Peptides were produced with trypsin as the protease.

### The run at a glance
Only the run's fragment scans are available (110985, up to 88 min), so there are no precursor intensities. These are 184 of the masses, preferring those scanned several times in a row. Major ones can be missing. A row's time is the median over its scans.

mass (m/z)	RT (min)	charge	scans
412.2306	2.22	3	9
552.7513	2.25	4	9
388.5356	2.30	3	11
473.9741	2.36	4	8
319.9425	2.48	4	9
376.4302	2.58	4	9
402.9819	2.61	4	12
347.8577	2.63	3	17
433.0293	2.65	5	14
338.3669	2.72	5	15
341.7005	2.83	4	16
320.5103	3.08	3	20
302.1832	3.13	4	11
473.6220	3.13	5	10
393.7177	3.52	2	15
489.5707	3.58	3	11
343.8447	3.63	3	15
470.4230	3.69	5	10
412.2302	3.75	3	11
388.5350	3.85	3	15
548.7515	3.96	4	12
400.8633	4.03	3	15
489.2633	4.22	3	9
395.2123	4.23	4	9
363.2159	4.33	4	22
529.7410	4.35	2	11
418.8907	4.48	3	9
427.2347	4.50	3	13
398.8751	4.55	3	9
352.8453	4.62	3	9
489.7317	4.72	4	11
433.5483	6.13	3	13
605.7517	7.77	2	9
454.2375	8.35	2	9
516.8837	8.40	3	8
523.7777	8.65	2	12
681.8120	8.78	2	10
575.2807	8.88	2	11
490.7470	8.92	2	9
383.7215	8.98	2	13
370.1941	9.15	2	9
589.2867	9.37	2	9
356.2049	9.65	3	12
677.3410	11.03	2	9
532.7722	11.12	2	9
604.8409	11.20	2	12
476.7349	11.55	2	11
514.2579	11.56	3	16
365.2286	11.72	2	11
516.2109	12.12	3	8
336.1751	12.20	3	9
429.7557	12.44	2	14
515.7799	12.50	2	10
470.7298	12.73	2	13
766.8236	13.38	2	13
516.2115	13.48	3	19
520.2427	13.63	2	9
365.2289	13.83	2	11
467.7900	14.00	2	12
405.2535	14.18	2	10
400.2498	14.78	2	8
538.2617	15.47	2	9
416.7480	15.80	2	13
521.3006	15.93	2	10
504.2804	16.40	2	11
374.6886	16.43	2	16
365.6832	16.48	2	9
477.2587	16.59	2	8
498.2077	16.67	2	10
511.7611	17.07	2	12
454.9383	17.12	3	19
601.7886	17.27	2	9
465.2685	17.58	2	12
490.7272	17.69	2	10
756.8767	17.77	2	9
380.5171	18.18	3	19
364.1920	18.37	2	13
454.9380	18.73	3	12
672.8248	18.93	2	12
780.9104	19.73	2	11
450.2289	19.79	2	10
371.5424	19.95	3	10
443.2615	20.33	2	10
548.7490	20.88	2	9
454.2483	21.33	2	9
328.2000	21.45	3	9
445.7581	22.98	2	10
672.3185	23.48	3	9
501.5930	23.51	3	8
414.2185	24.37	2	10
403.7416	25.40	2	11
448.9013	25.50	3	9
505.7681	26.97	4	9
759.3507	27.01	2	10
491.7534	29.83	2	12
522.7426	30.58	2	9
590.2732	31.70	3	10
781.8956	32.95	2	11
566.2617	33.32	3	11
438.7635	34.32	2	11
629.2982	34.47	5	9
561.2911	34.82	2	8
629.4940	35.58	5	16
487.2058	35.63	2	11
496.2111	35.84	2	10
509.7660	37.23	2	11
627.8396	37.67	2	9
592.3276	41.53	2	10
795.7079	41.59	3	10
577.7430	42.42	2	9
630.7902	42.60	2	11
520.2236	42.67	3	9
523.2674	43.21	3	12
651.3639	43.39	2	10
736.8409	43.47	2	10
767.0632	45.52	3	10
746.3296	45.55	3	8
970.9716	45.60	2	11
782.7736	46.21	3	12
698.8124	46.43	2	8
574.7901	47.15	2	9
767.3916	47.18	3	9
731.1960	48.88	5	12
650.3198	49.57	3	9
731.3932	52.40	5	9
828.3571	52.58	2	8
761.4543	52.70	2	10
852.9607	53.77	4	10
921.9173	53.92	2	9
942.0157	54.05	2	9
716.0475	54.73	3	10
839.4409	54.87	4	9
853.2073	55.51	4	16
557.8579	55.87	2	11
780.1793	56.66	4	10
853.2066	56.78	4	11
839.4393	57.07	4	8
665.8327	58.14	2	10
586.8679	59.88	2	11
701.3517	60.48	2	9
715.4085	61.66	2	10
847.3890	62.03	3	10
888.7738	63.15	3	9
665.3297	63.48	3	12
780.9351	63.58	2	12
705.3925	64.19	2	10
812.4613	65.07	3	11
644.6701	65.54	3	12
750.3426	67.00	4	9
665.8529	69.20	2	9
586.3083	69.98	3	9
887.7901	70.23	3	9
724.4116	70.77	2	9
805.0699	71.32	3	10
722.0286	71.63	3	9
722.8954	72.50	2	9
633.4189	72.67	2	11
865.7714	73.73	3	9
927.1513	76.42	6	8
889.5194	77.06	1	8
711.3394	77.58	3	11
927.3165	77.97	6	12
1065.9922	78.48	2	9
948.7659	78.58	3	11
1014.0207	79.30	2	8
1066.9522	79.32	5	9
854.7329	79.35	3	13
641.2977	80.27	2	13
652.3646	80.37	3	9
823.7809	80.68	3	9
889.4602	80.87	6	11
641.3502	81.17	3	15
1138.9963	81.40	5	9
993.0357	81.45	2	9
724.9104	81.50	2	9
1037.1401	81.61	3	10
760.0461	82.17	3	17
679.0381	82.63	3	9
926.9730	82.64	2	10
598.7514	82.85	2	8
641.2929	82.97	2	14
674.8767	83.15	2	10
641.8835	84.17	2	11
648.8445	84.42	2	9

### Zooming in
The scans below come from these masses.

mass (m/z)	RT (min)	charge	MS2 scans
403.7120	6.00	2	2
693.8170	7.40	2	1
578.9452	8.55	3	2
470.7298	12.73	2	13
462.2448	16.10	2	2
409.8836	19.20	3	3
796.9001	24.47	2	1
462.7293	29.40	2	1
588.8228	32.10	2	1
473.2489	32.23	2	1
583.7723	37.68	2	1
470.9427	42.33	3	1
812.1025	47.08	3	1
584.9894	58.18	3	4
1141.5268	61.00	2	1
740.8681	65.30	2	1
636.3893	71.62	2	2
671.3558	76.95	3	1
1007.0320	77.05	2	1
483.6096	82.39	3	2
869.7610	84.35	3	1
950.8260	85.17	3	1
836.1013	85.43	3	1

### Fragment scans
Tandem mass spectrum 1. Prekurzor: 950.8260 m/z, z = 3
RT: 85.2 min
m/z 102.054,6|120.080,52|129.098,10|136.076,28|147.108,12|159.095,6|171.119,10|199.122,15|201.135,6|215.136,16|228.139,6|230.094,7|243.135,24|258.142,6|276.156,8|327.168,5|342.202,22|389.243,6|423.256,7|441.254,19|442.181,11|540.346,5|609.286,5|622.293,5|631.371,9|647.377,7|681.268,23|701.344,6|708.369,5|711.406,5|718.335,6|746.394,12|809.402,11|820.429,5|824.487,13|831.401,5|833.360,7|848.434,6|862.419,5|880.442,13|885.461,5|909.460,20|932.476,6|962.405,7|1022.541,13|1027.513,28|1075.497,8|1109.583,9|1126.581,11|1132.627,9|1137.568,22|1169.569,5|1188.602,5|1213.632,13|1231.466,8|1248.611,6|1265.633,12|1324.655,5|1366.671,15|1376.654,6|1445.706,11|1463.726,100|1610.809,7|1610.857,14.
Peak identities: 276.156 [y2]; 389.243 [y3]; 631.371 [y5]; 746.394 [y6]; 909.460 [y7]; 1022.541 [y8]; 1137.568 [y9]; 1265.633 [y10]; 1366.671 [y11]; 1463.726 [y12]; 1610.809 [y13]; 243.135 [b2]; 342.202 [b3]; 540.346 [b5]; 711.406 [b7]; 824.487 [b8]; 258.142 [y2-18]; 1248.611 [y10-17]; 1445.706 [y12-18]; 423.256 [b4-18]; 1109.583 [b11-18]; 102.054 [a1]; 215.136 [a2]; 327.168 [int. PTQ]; 120.080 [imm F]; 136.076 [imm Y]
Peptide call: ELVVVGNISSELFPTQDLYDELIEK - 99%

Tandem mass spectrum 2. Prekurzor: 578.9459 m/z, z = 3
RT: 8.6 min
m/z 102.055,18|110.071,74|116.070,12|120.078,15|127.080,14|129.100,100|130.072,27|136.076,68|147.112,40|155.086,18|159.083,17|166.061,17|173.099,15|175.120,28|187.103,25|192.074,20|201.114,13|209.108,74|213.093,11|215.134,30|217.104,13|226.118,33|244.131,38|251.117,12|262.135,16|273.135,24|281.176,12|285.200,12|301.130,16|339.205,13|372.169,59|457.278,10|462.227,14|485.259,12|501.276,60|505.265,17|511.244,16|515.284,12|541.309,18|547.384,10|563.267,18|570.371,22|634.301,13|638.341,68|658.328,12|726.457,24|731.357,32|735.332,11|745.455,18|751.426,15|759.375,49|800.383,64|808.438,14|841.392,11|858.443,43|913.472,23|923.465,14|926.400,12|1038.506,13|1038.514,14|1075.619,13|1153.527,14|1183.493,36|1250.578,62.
Peak identities: 175.120 [y1]; 501.276 [y5]; 638.341 [y6]; 751.426 [y7]; 923.465 [y9]; 1038.506 [y10]; 1153.527 [y11]; 1250.578 [y12]; 209.108 [b2]; 372.169 [b3]; 485.259 [b4]; 130.072 [y2-17^2+]; 511.244 [y10-17^2+]; 110.071 [imm H]; 136.076 [imm Y]
Peptide call: AHYIPDDGDIHGAPTR - 99%

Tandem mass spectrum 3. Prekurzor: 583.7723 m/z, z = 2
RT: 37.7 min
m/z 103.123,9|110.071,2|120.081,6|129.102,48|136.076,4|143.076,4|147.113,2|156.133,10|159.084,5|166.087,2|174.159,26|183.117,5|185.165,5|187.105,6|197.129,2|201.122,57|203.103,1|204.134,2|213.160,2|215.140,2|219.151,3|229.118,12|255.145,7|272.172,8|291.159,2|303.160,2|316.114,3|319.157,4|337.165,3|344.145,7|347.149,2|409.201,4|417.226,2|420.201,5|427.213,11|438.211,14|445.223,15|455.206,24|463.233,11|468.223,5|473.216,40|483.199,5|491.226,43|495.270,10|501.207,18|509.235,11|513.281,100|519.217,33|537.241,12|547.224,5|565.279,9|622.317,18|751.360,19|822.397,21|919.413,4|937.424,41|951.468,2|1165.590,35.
Peak identities: 147.113 [y1]; 822.397 [y7]; 937.424 [y8]; 229.118 [b2]; 344.145 [b3]; 129.102 [y1-18]; 919.413 [y8-18]; 201.122 [a2]; 120.081 [imm F]
Peptide call: IDDDGNIEFK picked at isotope +1 - 35%

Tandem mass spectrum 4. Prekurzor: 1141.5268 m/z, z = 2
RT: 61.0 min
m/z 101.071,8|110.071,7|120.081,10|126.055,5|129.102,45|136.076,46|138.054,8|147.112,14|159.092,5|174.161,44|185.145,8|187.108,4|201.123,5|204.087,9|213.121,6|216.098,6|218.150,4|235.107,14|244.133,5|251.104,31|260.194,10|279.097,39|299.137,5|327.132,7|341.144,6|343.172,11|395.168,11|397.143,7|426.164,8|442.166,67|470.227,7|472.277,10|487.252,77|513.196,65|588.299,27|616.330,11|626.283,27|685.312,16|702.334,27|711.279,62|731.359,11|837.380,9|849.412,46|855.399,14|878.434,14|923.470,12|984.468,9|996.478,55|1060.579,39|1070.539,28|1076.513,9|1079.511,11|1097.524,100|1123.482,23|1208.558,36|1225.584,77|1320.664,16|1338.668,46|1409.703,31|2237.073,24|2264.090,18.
Peak identities: 147.112 [y1]; 487.252 [y4]; 588.299 [y5]; 702.334 [y6]; 849.412 [y7]; 996.478 [y8]; 1097.524 [y9]; 1225.584 [y10]; 1338.668 [y11]; 1409.703 [y12]; 129.102 [y1-18]; 470.227 [y4-17]; 685.312 [y6-17]; 1079.511 [y9-18]; 1208.558 [y10-17]; 1320.664 [y11-18]; 216.098 [int. NT]; 235.107 [int. YA]; 251.104 [int. DY-28]; 279.097 [int. DY]; 299.137 [int. YY-28]; 327.132 [int. YY]; 341.144 [int. PNE]; 513.196 [int. DYYA]; 101.071 [imm Q]; 120.081 [imm F]; 136.076 [imm Y]
Peptide call: DMGKDYYALQTFFNTPNEK - 99%

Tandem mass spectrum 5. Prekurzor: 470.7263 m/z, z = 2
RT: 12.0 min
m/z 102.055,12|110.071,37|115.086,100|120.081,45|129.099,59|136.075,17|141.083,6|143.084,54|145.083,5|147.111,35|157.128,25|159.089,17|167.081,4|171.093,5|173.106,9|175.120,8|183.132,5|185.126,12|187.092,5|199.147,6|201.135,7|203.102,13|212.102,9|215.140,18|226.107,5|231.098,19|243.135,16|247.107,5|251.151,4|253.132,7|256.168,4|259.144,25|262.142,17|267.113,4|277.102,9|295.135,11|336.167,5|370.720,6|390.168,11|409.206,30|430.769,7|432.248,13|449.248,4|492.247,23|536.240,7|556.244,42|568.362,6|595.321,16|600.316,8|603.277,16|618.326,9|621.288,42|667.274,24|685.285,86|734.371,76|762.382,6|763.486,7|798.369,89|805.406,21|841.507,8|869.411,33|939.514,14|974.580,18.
Peak identities: 147.111 [y1]; 262.142 [y2]; 409.206 [y3]; 556.244 [y4]; 685.285 [y5]; 798.369 [y6]; 869.411 [y7]; 143.084 [b2]; 256.168 [b3]; 492.247 [y4-64]; 621.288 [y5-64]; 667.274 [y5-18]; 734.371 [y6-64]; 805.406 [y7-64]; 115.086 [a2]; 215.140 [int. LE-28]; 243.135 [int. LE]; 390.168 [int. LEM[Oxidation]]; 102.055 [imm E]; 120.081 [imm F]
Peptide call: AALEM[Oxidation]FDK - 99%

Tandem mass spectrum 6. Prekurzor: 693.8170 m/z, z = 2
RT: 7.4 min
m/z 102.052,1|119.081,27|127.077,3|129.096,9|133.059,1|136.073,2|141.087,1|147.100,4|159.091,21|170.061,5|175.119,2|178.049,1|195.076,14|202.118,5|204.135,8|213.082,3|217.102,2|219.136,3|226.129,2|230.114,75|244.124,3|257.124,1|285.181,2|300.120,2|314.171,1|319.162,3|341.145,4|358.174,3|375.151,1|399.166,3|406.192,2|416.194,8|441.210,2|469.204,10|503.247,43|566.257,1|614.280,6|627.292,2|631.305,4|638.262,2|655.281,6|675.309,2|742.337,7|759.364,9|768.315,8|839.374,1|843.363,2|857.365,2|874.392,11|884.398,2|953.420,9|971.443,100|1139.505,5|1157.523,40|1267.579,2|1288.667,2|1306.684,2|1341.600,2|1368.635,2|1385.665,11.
Peak identities: 204.135 [y2]; 319.162 [y3]; 406.192 [y4]; 503.247 [y5]; 631.305 [y6]; 759.364 [y7]; 874.392 [y8]; 971.443 [y9]; 1157.523 [y10]; 230.114 [b2]; 416.194 [b3]; 884.398 [b7]; 614.280 [y6-17]; 742.337 [y7-17]; 857.365 [y8-17]; 1139.505 [y10-18]; 1267.579 [y11-18]; 399.166 [b3-17]; 202.118 [a2]; 257.124 [int. QQ]; 300.120 [int. PSD]; 341.145 [int. PDQ]; 441.210 [int. QQPS]; 469.204 [int. PDQQ]; 566.257 [int. PDQQP]; 159.091 [imm W]
Peptide call: TQWPDQQPSDGK - 99%

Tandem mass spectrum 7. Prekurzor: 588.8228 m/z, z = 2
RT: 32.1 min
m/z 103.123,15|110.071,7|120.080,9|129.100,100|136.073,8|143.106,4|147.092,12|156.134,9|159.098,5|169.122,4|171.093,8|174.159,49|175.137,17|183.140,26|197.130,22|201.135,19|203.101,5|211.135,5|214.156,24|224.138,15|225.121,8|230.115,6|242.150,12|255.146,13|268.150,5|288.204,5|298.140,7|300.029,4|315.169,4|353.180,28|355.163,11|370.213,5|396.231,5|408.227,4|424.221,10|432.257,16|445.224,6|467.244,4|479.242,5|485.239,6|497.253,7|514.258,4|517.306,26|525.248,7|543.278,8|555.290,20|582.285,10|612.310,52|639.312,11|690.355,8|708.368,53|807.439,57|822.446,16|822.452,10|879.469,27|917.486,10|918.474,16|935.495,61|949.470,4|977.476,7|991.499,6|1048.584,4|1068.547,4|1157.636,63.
Peak identities: 432.257 [y4]; 708.368 [y6]; 807.439 [y7]; 935.495 [y8]; 1048.584 [y9]; 242.150 [b2]; 370.213 [b3]; 690.355 [y6-18]; 917.486 [y8-18]; 918.474 [y8-17]; 224.138 [b2-18]; 225.121 [b2-17]; 353.180 [b3-17]; 214.156 [a2]; 120.080 [imm F]
Peptide call: QLQVEFGTVR - 99%

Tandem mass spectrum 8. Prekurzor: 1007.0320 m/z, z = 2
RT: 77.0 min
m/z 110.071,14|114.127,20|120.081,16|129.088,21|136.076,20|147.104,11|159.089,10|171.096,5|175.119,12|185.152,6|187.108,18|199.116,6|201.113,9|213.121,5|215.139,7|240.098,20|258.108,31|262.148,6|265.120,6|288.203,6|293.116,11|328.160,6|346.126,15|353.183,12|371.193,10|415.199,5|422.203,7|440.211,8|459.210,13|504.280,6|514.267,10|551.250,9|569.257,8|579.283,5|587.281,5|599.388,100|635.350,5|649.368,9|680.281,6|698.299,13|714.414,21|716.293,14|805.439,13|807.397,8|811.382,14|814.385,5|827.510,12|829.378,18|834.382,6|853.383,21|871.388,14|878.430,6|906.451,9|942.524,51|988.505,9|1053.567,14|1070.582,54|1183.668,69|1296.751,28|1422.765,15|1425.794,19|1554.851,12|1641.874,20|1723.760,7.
Peak identities: 175.119 [y1]; 288.203 [y2]; 599.388 [y5]; 714.414 [y6]; 942.524 [y8]; 1070.582 [y9]; 1183.668 [y10]; 1296.751 [y11]; 1425.794 [y12]; 1554.851 [y13]; 1641.874 [y14]; 258.108 [b2]; 371.193 [b3]; 1053.567 [y9-17]; 240.098 [b2-18]; 353.183 [b3-18]; 440.211 [b4-18]; 569.257 [b5-18]; 698.299 [b6-18]; 811.382 [b7-18]; 215.139 [int. TL]; 346.126 [int. SEE]; 459.210 [int. ISEE]
Peptide call: EQISEEILQDIDPTLLR picked at isotope +1 - 99%

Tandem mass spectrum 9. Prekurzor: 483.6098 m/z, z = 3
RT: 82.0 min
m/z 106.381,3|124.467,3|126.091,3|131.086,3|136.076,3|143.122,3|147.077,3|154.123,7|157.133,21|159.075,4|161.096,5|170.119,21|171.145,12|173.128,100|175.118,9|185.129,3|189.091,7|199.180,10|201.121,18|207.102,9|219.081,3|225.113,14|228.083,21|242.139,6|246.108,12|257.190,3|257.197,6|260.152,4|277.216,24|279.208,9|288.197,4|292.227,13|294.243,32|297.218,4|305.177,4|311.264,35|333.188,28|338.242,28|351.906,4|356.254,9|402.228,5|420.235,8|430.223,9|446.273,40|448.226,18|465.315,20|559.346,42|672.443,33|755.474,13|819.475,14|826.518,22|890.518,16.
Peak identities: 175.118 [y1]; 333.188 [y3]; 446.273 [y4]; 559.346 [y5]; 672.443 [y6]; 819.475 [y7]; 890.518 [y8]; 201.121 [b2]; 755.474 [y7-64]; 826.518 [y8-64]; 173.128 [a2]; 246.108 [int. SSA]
Peptide call: SISSALAM[Oxidation]ILLGTR - 99%

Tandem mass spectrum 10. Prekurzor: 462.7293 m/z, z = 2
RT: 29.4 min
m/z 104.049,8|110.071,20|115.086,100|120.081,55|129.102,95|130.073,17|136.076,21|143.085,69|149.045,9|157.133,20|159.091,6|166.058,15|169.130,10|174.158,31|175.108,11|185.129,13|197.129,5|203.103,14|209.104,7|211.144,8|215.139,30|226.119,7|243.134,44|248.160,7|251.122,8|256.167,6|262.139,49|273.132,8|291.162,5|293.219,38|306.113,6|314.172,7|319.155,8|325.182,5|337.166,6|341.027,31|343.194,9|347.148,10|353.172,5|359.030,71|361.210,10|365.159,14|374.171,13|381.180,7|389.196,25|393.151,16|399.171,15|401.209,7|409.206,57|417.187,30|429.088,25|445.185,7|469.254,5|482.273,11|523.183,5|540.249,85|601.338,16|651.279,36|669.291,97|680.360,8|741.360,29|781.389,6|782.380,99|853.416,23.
Compared with scan 5, this peptide measures about 15.99 Da lighter. Shared peaks include that scan's b3, y2 and y3. Moved by the same mass: that scan's y4 to 540.249, y5 to 669.291, y6 to 782.380, y7 to 853.416.
Peak identities: 262.139 [y2]; 409.206 [y3]; 540.249 [y4]; 669.291 [y5]; 782.380 [y6]; 853.416 [y7]; 256.167 [b3]; 129.102 [y1-18]; 651.279 [y5-18]; 115.086 [a2]; 314.172 [int. ALE]; 523.183 [int. EMFD]; 120.081 [imm F]
Peptide call: AALEMFDK - 99%

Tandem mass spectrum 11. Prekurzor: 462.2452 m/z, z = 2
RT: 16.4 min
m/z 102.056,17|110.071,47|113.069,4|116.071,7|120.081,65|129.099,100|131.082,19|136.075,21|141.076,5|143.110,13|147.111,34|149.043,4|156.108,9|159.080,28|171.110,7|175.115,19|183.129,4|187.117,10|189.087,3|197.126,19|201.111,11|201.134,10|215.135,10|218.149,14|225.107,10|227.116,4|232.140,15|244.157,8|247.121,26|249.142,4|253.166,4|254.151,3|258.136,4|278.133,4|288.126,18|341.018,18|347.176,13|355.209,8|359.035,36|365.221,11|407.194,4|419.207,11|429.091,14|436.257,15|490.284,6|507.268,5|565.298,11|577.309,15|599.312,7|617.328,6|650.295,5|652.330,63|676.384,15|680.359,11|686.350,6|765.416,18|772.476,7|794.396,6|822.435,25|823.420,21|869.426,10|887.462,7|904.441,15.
Peak identities: 147.111 [y1]; 218.149 [y2]; 365.221 [y3]; 436.257 [y4]; 565.298 [y5]; 652.330 [y6]; 765.416 [y7]; 822.435 [y8]; 254.151 [b3-18]; 131.082 [a2]; 102.056 [imm E]; 120.081 [imm F]
Peptide call: TGLSEAFAK - 99%

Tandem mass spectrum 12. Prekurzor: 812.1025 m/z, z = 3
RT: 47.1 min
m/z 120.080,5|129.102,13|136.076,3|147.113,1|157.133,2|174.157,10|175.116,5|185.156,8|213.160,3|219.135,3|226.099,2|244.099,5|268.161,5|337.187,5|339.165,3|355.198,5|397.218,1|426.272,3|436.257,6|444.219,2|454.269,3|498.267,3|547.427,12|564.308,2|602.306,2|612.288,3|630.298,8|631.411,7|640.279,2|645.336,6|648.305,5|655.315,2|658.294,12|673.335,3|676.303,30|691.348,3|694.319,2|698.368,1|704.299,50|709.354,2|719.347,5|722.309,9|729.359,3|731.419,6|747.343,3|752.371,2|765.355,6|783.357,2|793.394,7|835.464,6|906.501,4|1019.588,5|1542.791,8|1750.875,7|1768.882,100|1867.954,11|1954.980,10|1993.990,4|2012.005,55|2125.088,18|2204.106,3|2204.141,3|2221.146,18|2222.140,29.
Peak identities: 175.116 [y1]; 444.219 [y4]; 729.359 [y6]; 1542.791 [y14]; 1768.882 [y16]; 1867.954 [y17]; 1954.980 [y18]; 2012.005 [y19]; 2125.088 [y20]; 2222.140 [y21]; 213.160 [b2]; 1750.875 [y16-18]; 1993.990 [y19-18]; 2204.141 [y21-18]; 355.198 [int. PLGS]; 454.269 [int. PLGSV]
Peptide call: VLPLGSVPEGTIISNVEERPGDR - 90%

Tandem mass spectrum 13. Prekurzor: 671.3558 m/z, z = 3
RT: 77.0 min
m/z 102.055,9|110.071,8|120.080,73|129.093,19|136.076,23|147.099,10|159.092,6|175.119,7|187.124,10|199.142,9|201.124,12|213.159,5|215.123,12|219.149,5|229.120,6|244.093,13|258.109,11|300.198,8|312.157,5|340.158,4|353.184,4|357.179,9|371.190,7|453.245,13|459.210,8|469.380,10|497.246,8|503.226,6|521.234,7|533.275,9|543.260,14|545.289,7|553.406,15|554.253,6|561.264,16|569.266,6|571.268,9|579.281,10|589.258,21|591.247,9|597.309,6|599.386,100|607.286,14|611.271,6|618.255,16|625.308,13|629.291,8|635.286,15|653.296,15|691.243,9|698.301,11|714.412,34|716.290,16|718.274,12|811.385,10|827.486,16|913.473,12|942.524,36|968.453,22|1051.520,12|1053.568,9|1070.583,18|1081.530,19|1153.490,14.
Peak identities: 175.119 [y1]; 599.386 [y5]; 300.198 [y5^2+]; 714.412 [y6]; 827.486 [y7]; 942.524 [y8]; 1070.583 [y9]; 258.109 [b2]; 371.190 [b3]; 1053.568 [y9-17]; 353.184 [b3-18]; 698.301 [b6-18]; 811.385 [b7-18]; 102.055 [a1]; 357.179 [int. LQD]; 459.210 [int. ISEE]
Peptide call: EQISEEILQDIDPTLLR - 99%

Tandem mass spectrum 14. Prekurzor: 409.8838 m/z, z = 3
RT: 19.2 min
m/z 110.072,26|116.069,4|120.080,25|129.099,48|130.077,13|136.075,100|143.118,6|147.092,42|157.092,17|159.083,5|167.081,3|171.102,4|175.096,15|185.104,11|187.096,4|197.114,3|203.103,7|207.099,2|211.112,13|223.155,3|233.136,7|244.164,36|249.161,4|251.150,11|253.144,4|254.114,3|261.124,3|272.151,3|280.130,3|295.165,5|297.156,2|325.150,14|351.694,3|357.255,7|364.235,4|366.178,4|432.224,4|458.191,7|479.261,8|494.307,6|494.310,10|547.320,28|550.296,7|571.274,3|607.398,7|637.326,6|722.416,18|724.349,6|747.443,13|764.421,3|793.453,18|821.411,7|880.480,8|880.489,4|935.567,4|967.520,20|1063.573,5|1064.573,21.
Peak identities: 244.164 [y2]; 357.255 [y3]; 494.310 [y4]; 607.398 [y5]; 722.416 [y6]; 793.453 [y7]; 880.489 [y8]; 967.520 [y9]; 1064.573 [y10]; 261.124 [b2]; 364.235 [int. LHL]; 366.178 [int. N[Deamidated]LH]; 458.191 [int. PSSAN[Deamidated]]; 479.261 [int. N[Deamidated]LHL]; 571.274 [int. PSSAN[Deamidated]L]; 110.072 [imm H]; 136.075 [imm Y]
Peptide call: YPSSAN[Deamidated]LHLPK - 99%

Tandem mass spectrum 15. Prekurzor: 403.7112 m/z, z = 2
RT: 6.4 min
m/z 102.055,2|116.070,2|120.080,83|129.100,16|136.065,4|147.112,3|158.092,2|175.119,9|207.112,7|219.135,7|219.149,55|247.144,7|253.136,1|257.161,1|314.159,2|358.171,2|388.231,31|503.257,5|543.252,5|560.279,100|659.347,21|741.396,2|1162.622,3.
Peak identities: 175.119 [y1]; 388.231 [y4]; 503.257 [y5]; 560.279 [y6]; 659.347 [y7]; 247.144 [b2]; 158.092 [y1-17]; 257.161 [y2-17]; 543.252 [y6-17]; 219.149 [a2]; 120.080 [imm F]
Peptide call: FVGDGGVR - 95%

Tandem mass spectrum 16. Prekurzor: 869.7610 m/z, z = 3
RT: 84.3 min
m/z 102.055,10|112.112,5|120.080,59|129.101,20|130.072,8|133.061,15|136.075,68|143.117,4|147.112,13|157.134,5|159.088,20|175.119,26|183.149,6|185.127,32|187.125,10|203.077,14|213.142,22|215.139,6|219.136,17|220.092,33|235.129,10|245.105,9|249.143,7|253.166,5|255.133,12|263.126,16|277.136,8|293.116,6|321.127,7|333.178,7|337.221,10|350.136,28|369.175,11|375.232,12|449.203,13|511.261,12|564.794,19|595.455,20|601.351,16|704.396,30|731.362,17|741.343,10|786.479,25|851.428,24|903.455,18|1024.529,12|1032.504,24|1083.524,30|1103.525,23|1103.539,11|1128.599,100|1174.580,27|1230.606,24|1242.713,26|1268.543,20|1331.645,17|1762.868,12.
Peak identities: 175.119 [y1]; 375.232 [y3]; 704.396 [y6]; 1083.524 [y9]; 1230.606 [y10]; 1331.645 [y11]; 903.455 [b7]; 1032.504 [b8]; 1103.539 [b9]; 1174.580 [b10]; 253.166 [b2-17]; 102.055 [imm E]; 120.080 [imm F]; 136.075 [imm Y]
Peptide call: LRLEEFDEAATTFDTYLTDLSR picked at isotope +1 - 90%

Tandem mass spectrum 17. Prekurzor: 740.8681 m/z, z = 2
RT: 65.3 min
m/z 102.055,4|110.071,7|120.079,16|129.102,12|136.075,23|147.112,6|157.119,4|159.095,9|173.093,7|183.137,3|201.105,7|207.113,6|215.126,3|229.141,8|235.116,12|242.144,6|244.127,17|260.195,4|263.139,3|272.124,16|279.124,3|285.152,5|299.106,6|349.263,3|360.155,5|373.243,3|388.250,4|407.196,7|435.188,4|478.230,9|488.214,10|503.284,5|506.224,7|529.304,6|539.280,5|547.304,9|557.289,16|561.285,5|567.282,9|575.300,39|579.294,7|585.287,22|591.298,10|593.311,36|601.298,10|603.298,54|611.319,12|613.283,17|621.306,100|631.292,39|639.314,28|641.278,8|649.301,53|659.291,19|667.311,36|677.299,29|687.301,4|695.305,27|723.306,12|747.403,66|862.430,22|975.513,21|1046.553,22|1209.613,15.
Peak identities: 147.112 [y1]; 260.195 [y2]; 503.284 [y4]; 747.403 [y6]; 862.430 [y7]; 975.513 [y8]; 1046.553 [y9]; 1209.613 [y10]; 272.124 [b3]; 435.188 [b4]; 506.224 [b5]; 129.102 [y1-18]; 488.214 [b5-18]; 601.298 [b6-18]; 244.127 [a3]; 478.230 [a5]; 360.155 [int. DPF]; 120.079 [imm F]; 136.075 [imm Y]
Peptide call: N[Deamidated]GVYALDPFDQIK - 98%

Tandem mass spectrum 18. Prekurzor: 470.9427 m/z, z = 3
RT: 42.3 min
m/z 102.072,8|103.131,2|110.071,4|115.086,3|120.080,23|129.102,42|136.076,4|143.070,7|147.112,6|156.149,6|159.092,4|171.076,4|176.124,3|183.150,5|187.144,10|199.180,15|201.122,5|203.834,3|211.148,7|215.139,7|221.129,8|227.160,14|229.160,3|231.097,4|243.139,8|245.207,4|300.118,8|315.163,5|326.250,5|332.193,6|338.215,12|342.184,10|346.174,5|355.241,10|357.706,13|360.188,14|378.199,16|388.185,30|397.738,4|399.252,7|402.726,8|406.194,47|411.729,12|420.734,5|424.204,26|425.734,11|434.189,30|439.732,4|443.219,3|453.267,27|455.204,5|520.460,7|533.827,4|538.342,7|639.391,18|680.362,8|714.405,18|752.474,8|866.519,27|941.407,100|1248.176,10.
Peak identities: 538.342 [y4]; 639.391 [y5]; 752.474 [y6]; 866.519 [y7]; 533.827 [y9^2+]; 215.139 [b2]; 187.144 [a2]; 110.071 [imm H]
Peptide call: ITESINITHLLR picked at isotope +1 - 90%

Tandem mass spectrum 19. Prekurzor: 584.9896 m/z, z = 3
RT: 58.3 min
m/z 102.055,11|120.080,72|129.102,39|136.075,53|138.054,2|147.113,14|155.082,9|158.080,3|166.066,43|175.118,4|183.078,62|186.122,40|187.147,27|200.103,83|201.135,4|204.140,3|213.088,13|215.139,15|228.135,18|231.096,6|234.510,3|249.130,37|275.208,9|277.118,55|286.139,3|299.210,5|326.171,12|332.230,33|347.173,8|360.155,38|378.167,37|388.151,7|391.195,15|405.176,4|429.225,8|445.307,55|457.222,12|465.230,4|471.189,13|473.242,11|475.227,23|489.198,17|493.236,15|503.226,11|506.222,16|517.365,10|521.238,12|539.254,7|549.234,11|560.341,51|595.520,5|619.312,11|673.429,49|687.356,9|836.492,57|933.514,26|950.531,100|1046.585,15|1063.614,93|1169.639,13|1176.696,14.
Peak identities: 147.113 [y1]; 275.208 [y2]; 332.230 [y3]; 560.341 [y5]; 673.429 [y6]; 836.492 [y7]; 950.531 [y8]; 1063.614 [y9]; 1176.696 [y10]; 200.103 [b2]; 347.173 [b3]; 129.102 [y1-18]; 1046.585 [y9-17]; 183.078 [b2-17]; 186.122 [int. GK]; 213.088 [int. ET-18]; 215.139 [int. TI]; 228.135 [int. LN]; 231.096 [int. ET]; 277.118 [int. FE]; 286.139 [int. DIG]; 299.210 [int. IGK]; 360.155 [int. FET-18]; 378.167 [int. FET]; 391.195 [int. LNY]; 405.176 [int. QFE]; 506.222 [int. QFET]; 102.055 [imm E]; 120.080 [imm F]; 136.075 [imm Y]
Peptide call: AQFETILNYIDIGKK - 99%

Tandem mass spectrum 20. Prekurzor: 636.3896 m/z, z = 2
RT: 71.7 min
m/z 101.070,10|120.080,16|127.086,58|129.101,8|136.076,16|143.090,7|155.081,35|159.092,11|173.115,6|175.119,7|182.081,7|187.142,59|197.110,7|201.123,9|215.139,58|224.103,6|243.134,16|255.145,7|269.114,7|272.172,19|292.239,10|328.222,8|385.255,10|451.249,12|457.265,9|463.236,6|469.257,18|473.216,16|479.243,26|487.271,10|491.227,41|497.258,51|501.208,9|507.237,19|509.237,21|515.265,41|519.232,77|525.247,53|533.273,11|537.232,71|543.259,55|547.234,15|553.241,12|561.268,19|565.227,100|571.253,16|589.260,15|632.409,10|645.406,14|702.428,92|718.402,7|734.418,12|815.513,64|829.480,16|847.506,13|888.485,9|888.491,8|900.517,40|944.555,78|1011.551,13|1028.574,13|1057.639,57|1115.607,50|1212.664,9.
Peak identities: 175.119 [y1]; 272.172 [y2]; 385.255 [y3]; 645.406 [y5]; 702.428 [y6]; 815.513 [y7]; 944.555 [y8]; 1057.639 [y9]; 215.139 [b2]; 328.222 [b3]; 457.265 [b4]; 255.145 [y2-17]; 187.142 [a2]; 120.080 [imm F]
Peptide call: TLIELGFIIPR - 99%

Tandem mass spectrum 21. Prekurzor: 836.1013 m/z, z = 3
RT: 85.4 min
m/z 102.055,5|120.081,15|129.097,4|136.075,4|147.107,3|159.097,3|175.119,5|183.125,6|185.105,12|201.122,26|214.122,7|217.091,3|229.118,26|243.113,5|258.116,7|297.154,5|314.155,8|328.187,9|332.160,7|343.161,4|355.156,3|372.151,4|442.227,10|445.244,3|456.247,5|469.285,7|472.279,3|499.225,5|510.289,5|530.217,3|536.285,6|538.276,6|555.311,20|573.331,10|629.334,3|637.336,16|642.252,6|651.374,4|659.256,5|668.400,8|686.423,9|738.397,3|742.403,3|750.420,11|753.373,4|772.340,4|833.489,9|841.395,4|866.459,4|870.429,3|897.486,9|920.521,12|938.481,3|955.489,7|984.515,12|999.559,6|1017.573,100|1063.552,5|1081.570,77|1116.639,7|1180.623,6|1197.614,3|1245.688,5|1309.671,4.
Peak identities: 175.119 [y1]; 536.285 [y4]; 637.336 [y5]; 750.420 [y6]; 897.486 [y7]; 984.515 [y8]; 1081.570 [y9]; 1180.623 [y10]; 1309.671 [y11]; 229.118 [b2]; 328.187 [b3]; 442.227 [b4]; 555.311 [b5]; 668.400 [b6]; 1197.614 [b11]; 686.423 [y6-64]; 833.489 [y7-64]; 920.521 [y8-64]; 1017.573 [y9-64]; 1063.552 [y9-18]; 1116.639 [y10-64]; 1245.688 [y11-64]; 538.276 [b5-17]; 651.374 [b6-17]; 738.397 [b7-17]; 866.459 [b8-18]; 938.481 [b9-17]; 201.122 [a2]; 332.160 [int. PSF]; 372.151 [int. NQE]; 445.244 [int. PSFL]; 102.055 [imm E]; 120.081 [imm F]
Peptide call: DLVNLLSEANQEVPSFLTTIM[Oxidation]R - 99%

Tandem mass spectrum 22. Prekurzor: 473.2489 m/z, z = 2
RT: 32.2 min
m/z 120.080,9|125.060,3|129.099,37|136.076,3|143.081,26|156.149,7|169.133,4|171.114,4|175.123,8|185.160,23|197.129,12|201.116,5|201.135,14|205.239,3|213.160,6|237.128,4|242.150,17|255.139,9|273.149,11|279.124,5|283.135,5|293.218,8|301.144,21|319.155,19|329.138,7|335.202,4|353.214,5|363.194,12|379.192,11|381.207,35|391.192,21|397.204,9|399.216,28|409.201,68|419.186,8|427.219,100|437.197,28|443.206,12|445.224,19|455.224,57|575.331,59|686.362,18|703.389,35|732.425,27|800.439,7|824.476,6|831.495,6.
Peak identities: nothing assigned
Peptide call: not identified

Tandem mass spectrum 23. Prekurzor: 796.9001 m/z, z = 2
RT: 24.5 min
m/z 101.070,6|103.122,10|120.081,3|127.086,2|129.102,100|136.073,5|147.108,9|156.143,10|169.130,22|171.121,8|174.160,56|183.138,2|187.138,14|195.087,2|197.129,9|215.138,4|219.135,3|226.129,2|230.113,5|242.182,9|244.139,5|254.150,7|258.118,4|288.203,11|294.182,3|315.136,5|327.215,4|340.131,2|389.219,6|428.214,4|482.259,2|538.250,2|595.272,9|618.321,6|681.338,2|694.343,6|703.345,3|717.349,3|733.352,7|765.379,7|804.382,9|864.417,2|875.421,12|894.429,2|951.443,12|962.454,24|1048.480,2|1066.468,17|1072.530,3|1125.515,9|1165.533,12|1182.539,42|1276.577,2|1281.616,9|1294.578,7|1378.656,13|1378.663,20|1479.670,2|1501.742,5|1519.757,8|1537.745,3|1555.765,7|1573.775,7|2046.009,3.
Peak identities: 288.203 [y2]; 618.321 [y5]; 733.352 [y6]; 804.382 [y7]; 875.421 [y8]; 962.454 [y9]; 1125.515 [y10]; 1182.539 [y11]; 1281.616 [y12]; 1378.663 [y13]; 215.138 [b2]; 197.129 [b2-18]; 294.182 [b3-18]; 230.113 [int. SAA]; 254.150 [int. PVG]; 136.073 [imm Y]
Peptide call: TIPVGYSAADNTDLR - 99%

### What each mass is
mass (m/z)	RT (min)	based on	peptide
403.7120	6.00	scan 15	FVGDGGVR
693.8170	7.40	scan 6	TQWPDQQPSDGK
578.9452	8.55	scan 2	AHYIPDDGDIHGAPTR
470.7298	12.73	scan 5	AALEM[Oxidation]FDK
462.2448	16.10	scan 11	TGLSEAFAK
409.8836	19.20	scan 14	YPSSAN[Deamidated]LHLPK
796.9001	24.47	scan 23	TIPVGYSAADNTDLR
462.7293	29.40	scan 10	AALEMFDK
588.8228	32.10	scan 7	QLQVEFGTVR
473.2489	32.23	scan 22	no label
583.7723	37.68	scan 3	IDDDGNIEFK picked at isotope +1 (only a guess)
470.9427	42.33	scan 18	ITESINITHLLR picked at isotope +1
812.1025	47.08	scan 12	VLPLGSVPEGTIISNVEERPGDR
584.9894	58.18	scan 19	AQFETILNYIDIGKK
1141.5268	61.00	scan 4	DMGKDYYALQTFFNTPNEK
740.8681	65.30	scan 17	N[Deamidated]GVYALDPFDQIK
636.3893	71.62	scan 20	TLIELGFIIPR
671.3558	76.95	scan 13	EQISEEILQDIDPTLLR
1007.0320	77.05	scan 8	EQISEEILQDIDPTLLR picked at isotope +1
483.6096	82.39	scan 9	SISSALAM[Oxidation]ILLGTR
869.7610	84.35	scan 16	LRLEEFDEAATTFDTYLTDLSR picked at isotope +1
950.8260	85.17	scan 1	ELVVVGNISSELFPTQDLYDELIEK
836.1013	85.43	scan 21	DLVNLLSEANQEVPSFLTTIM[Oxidation]R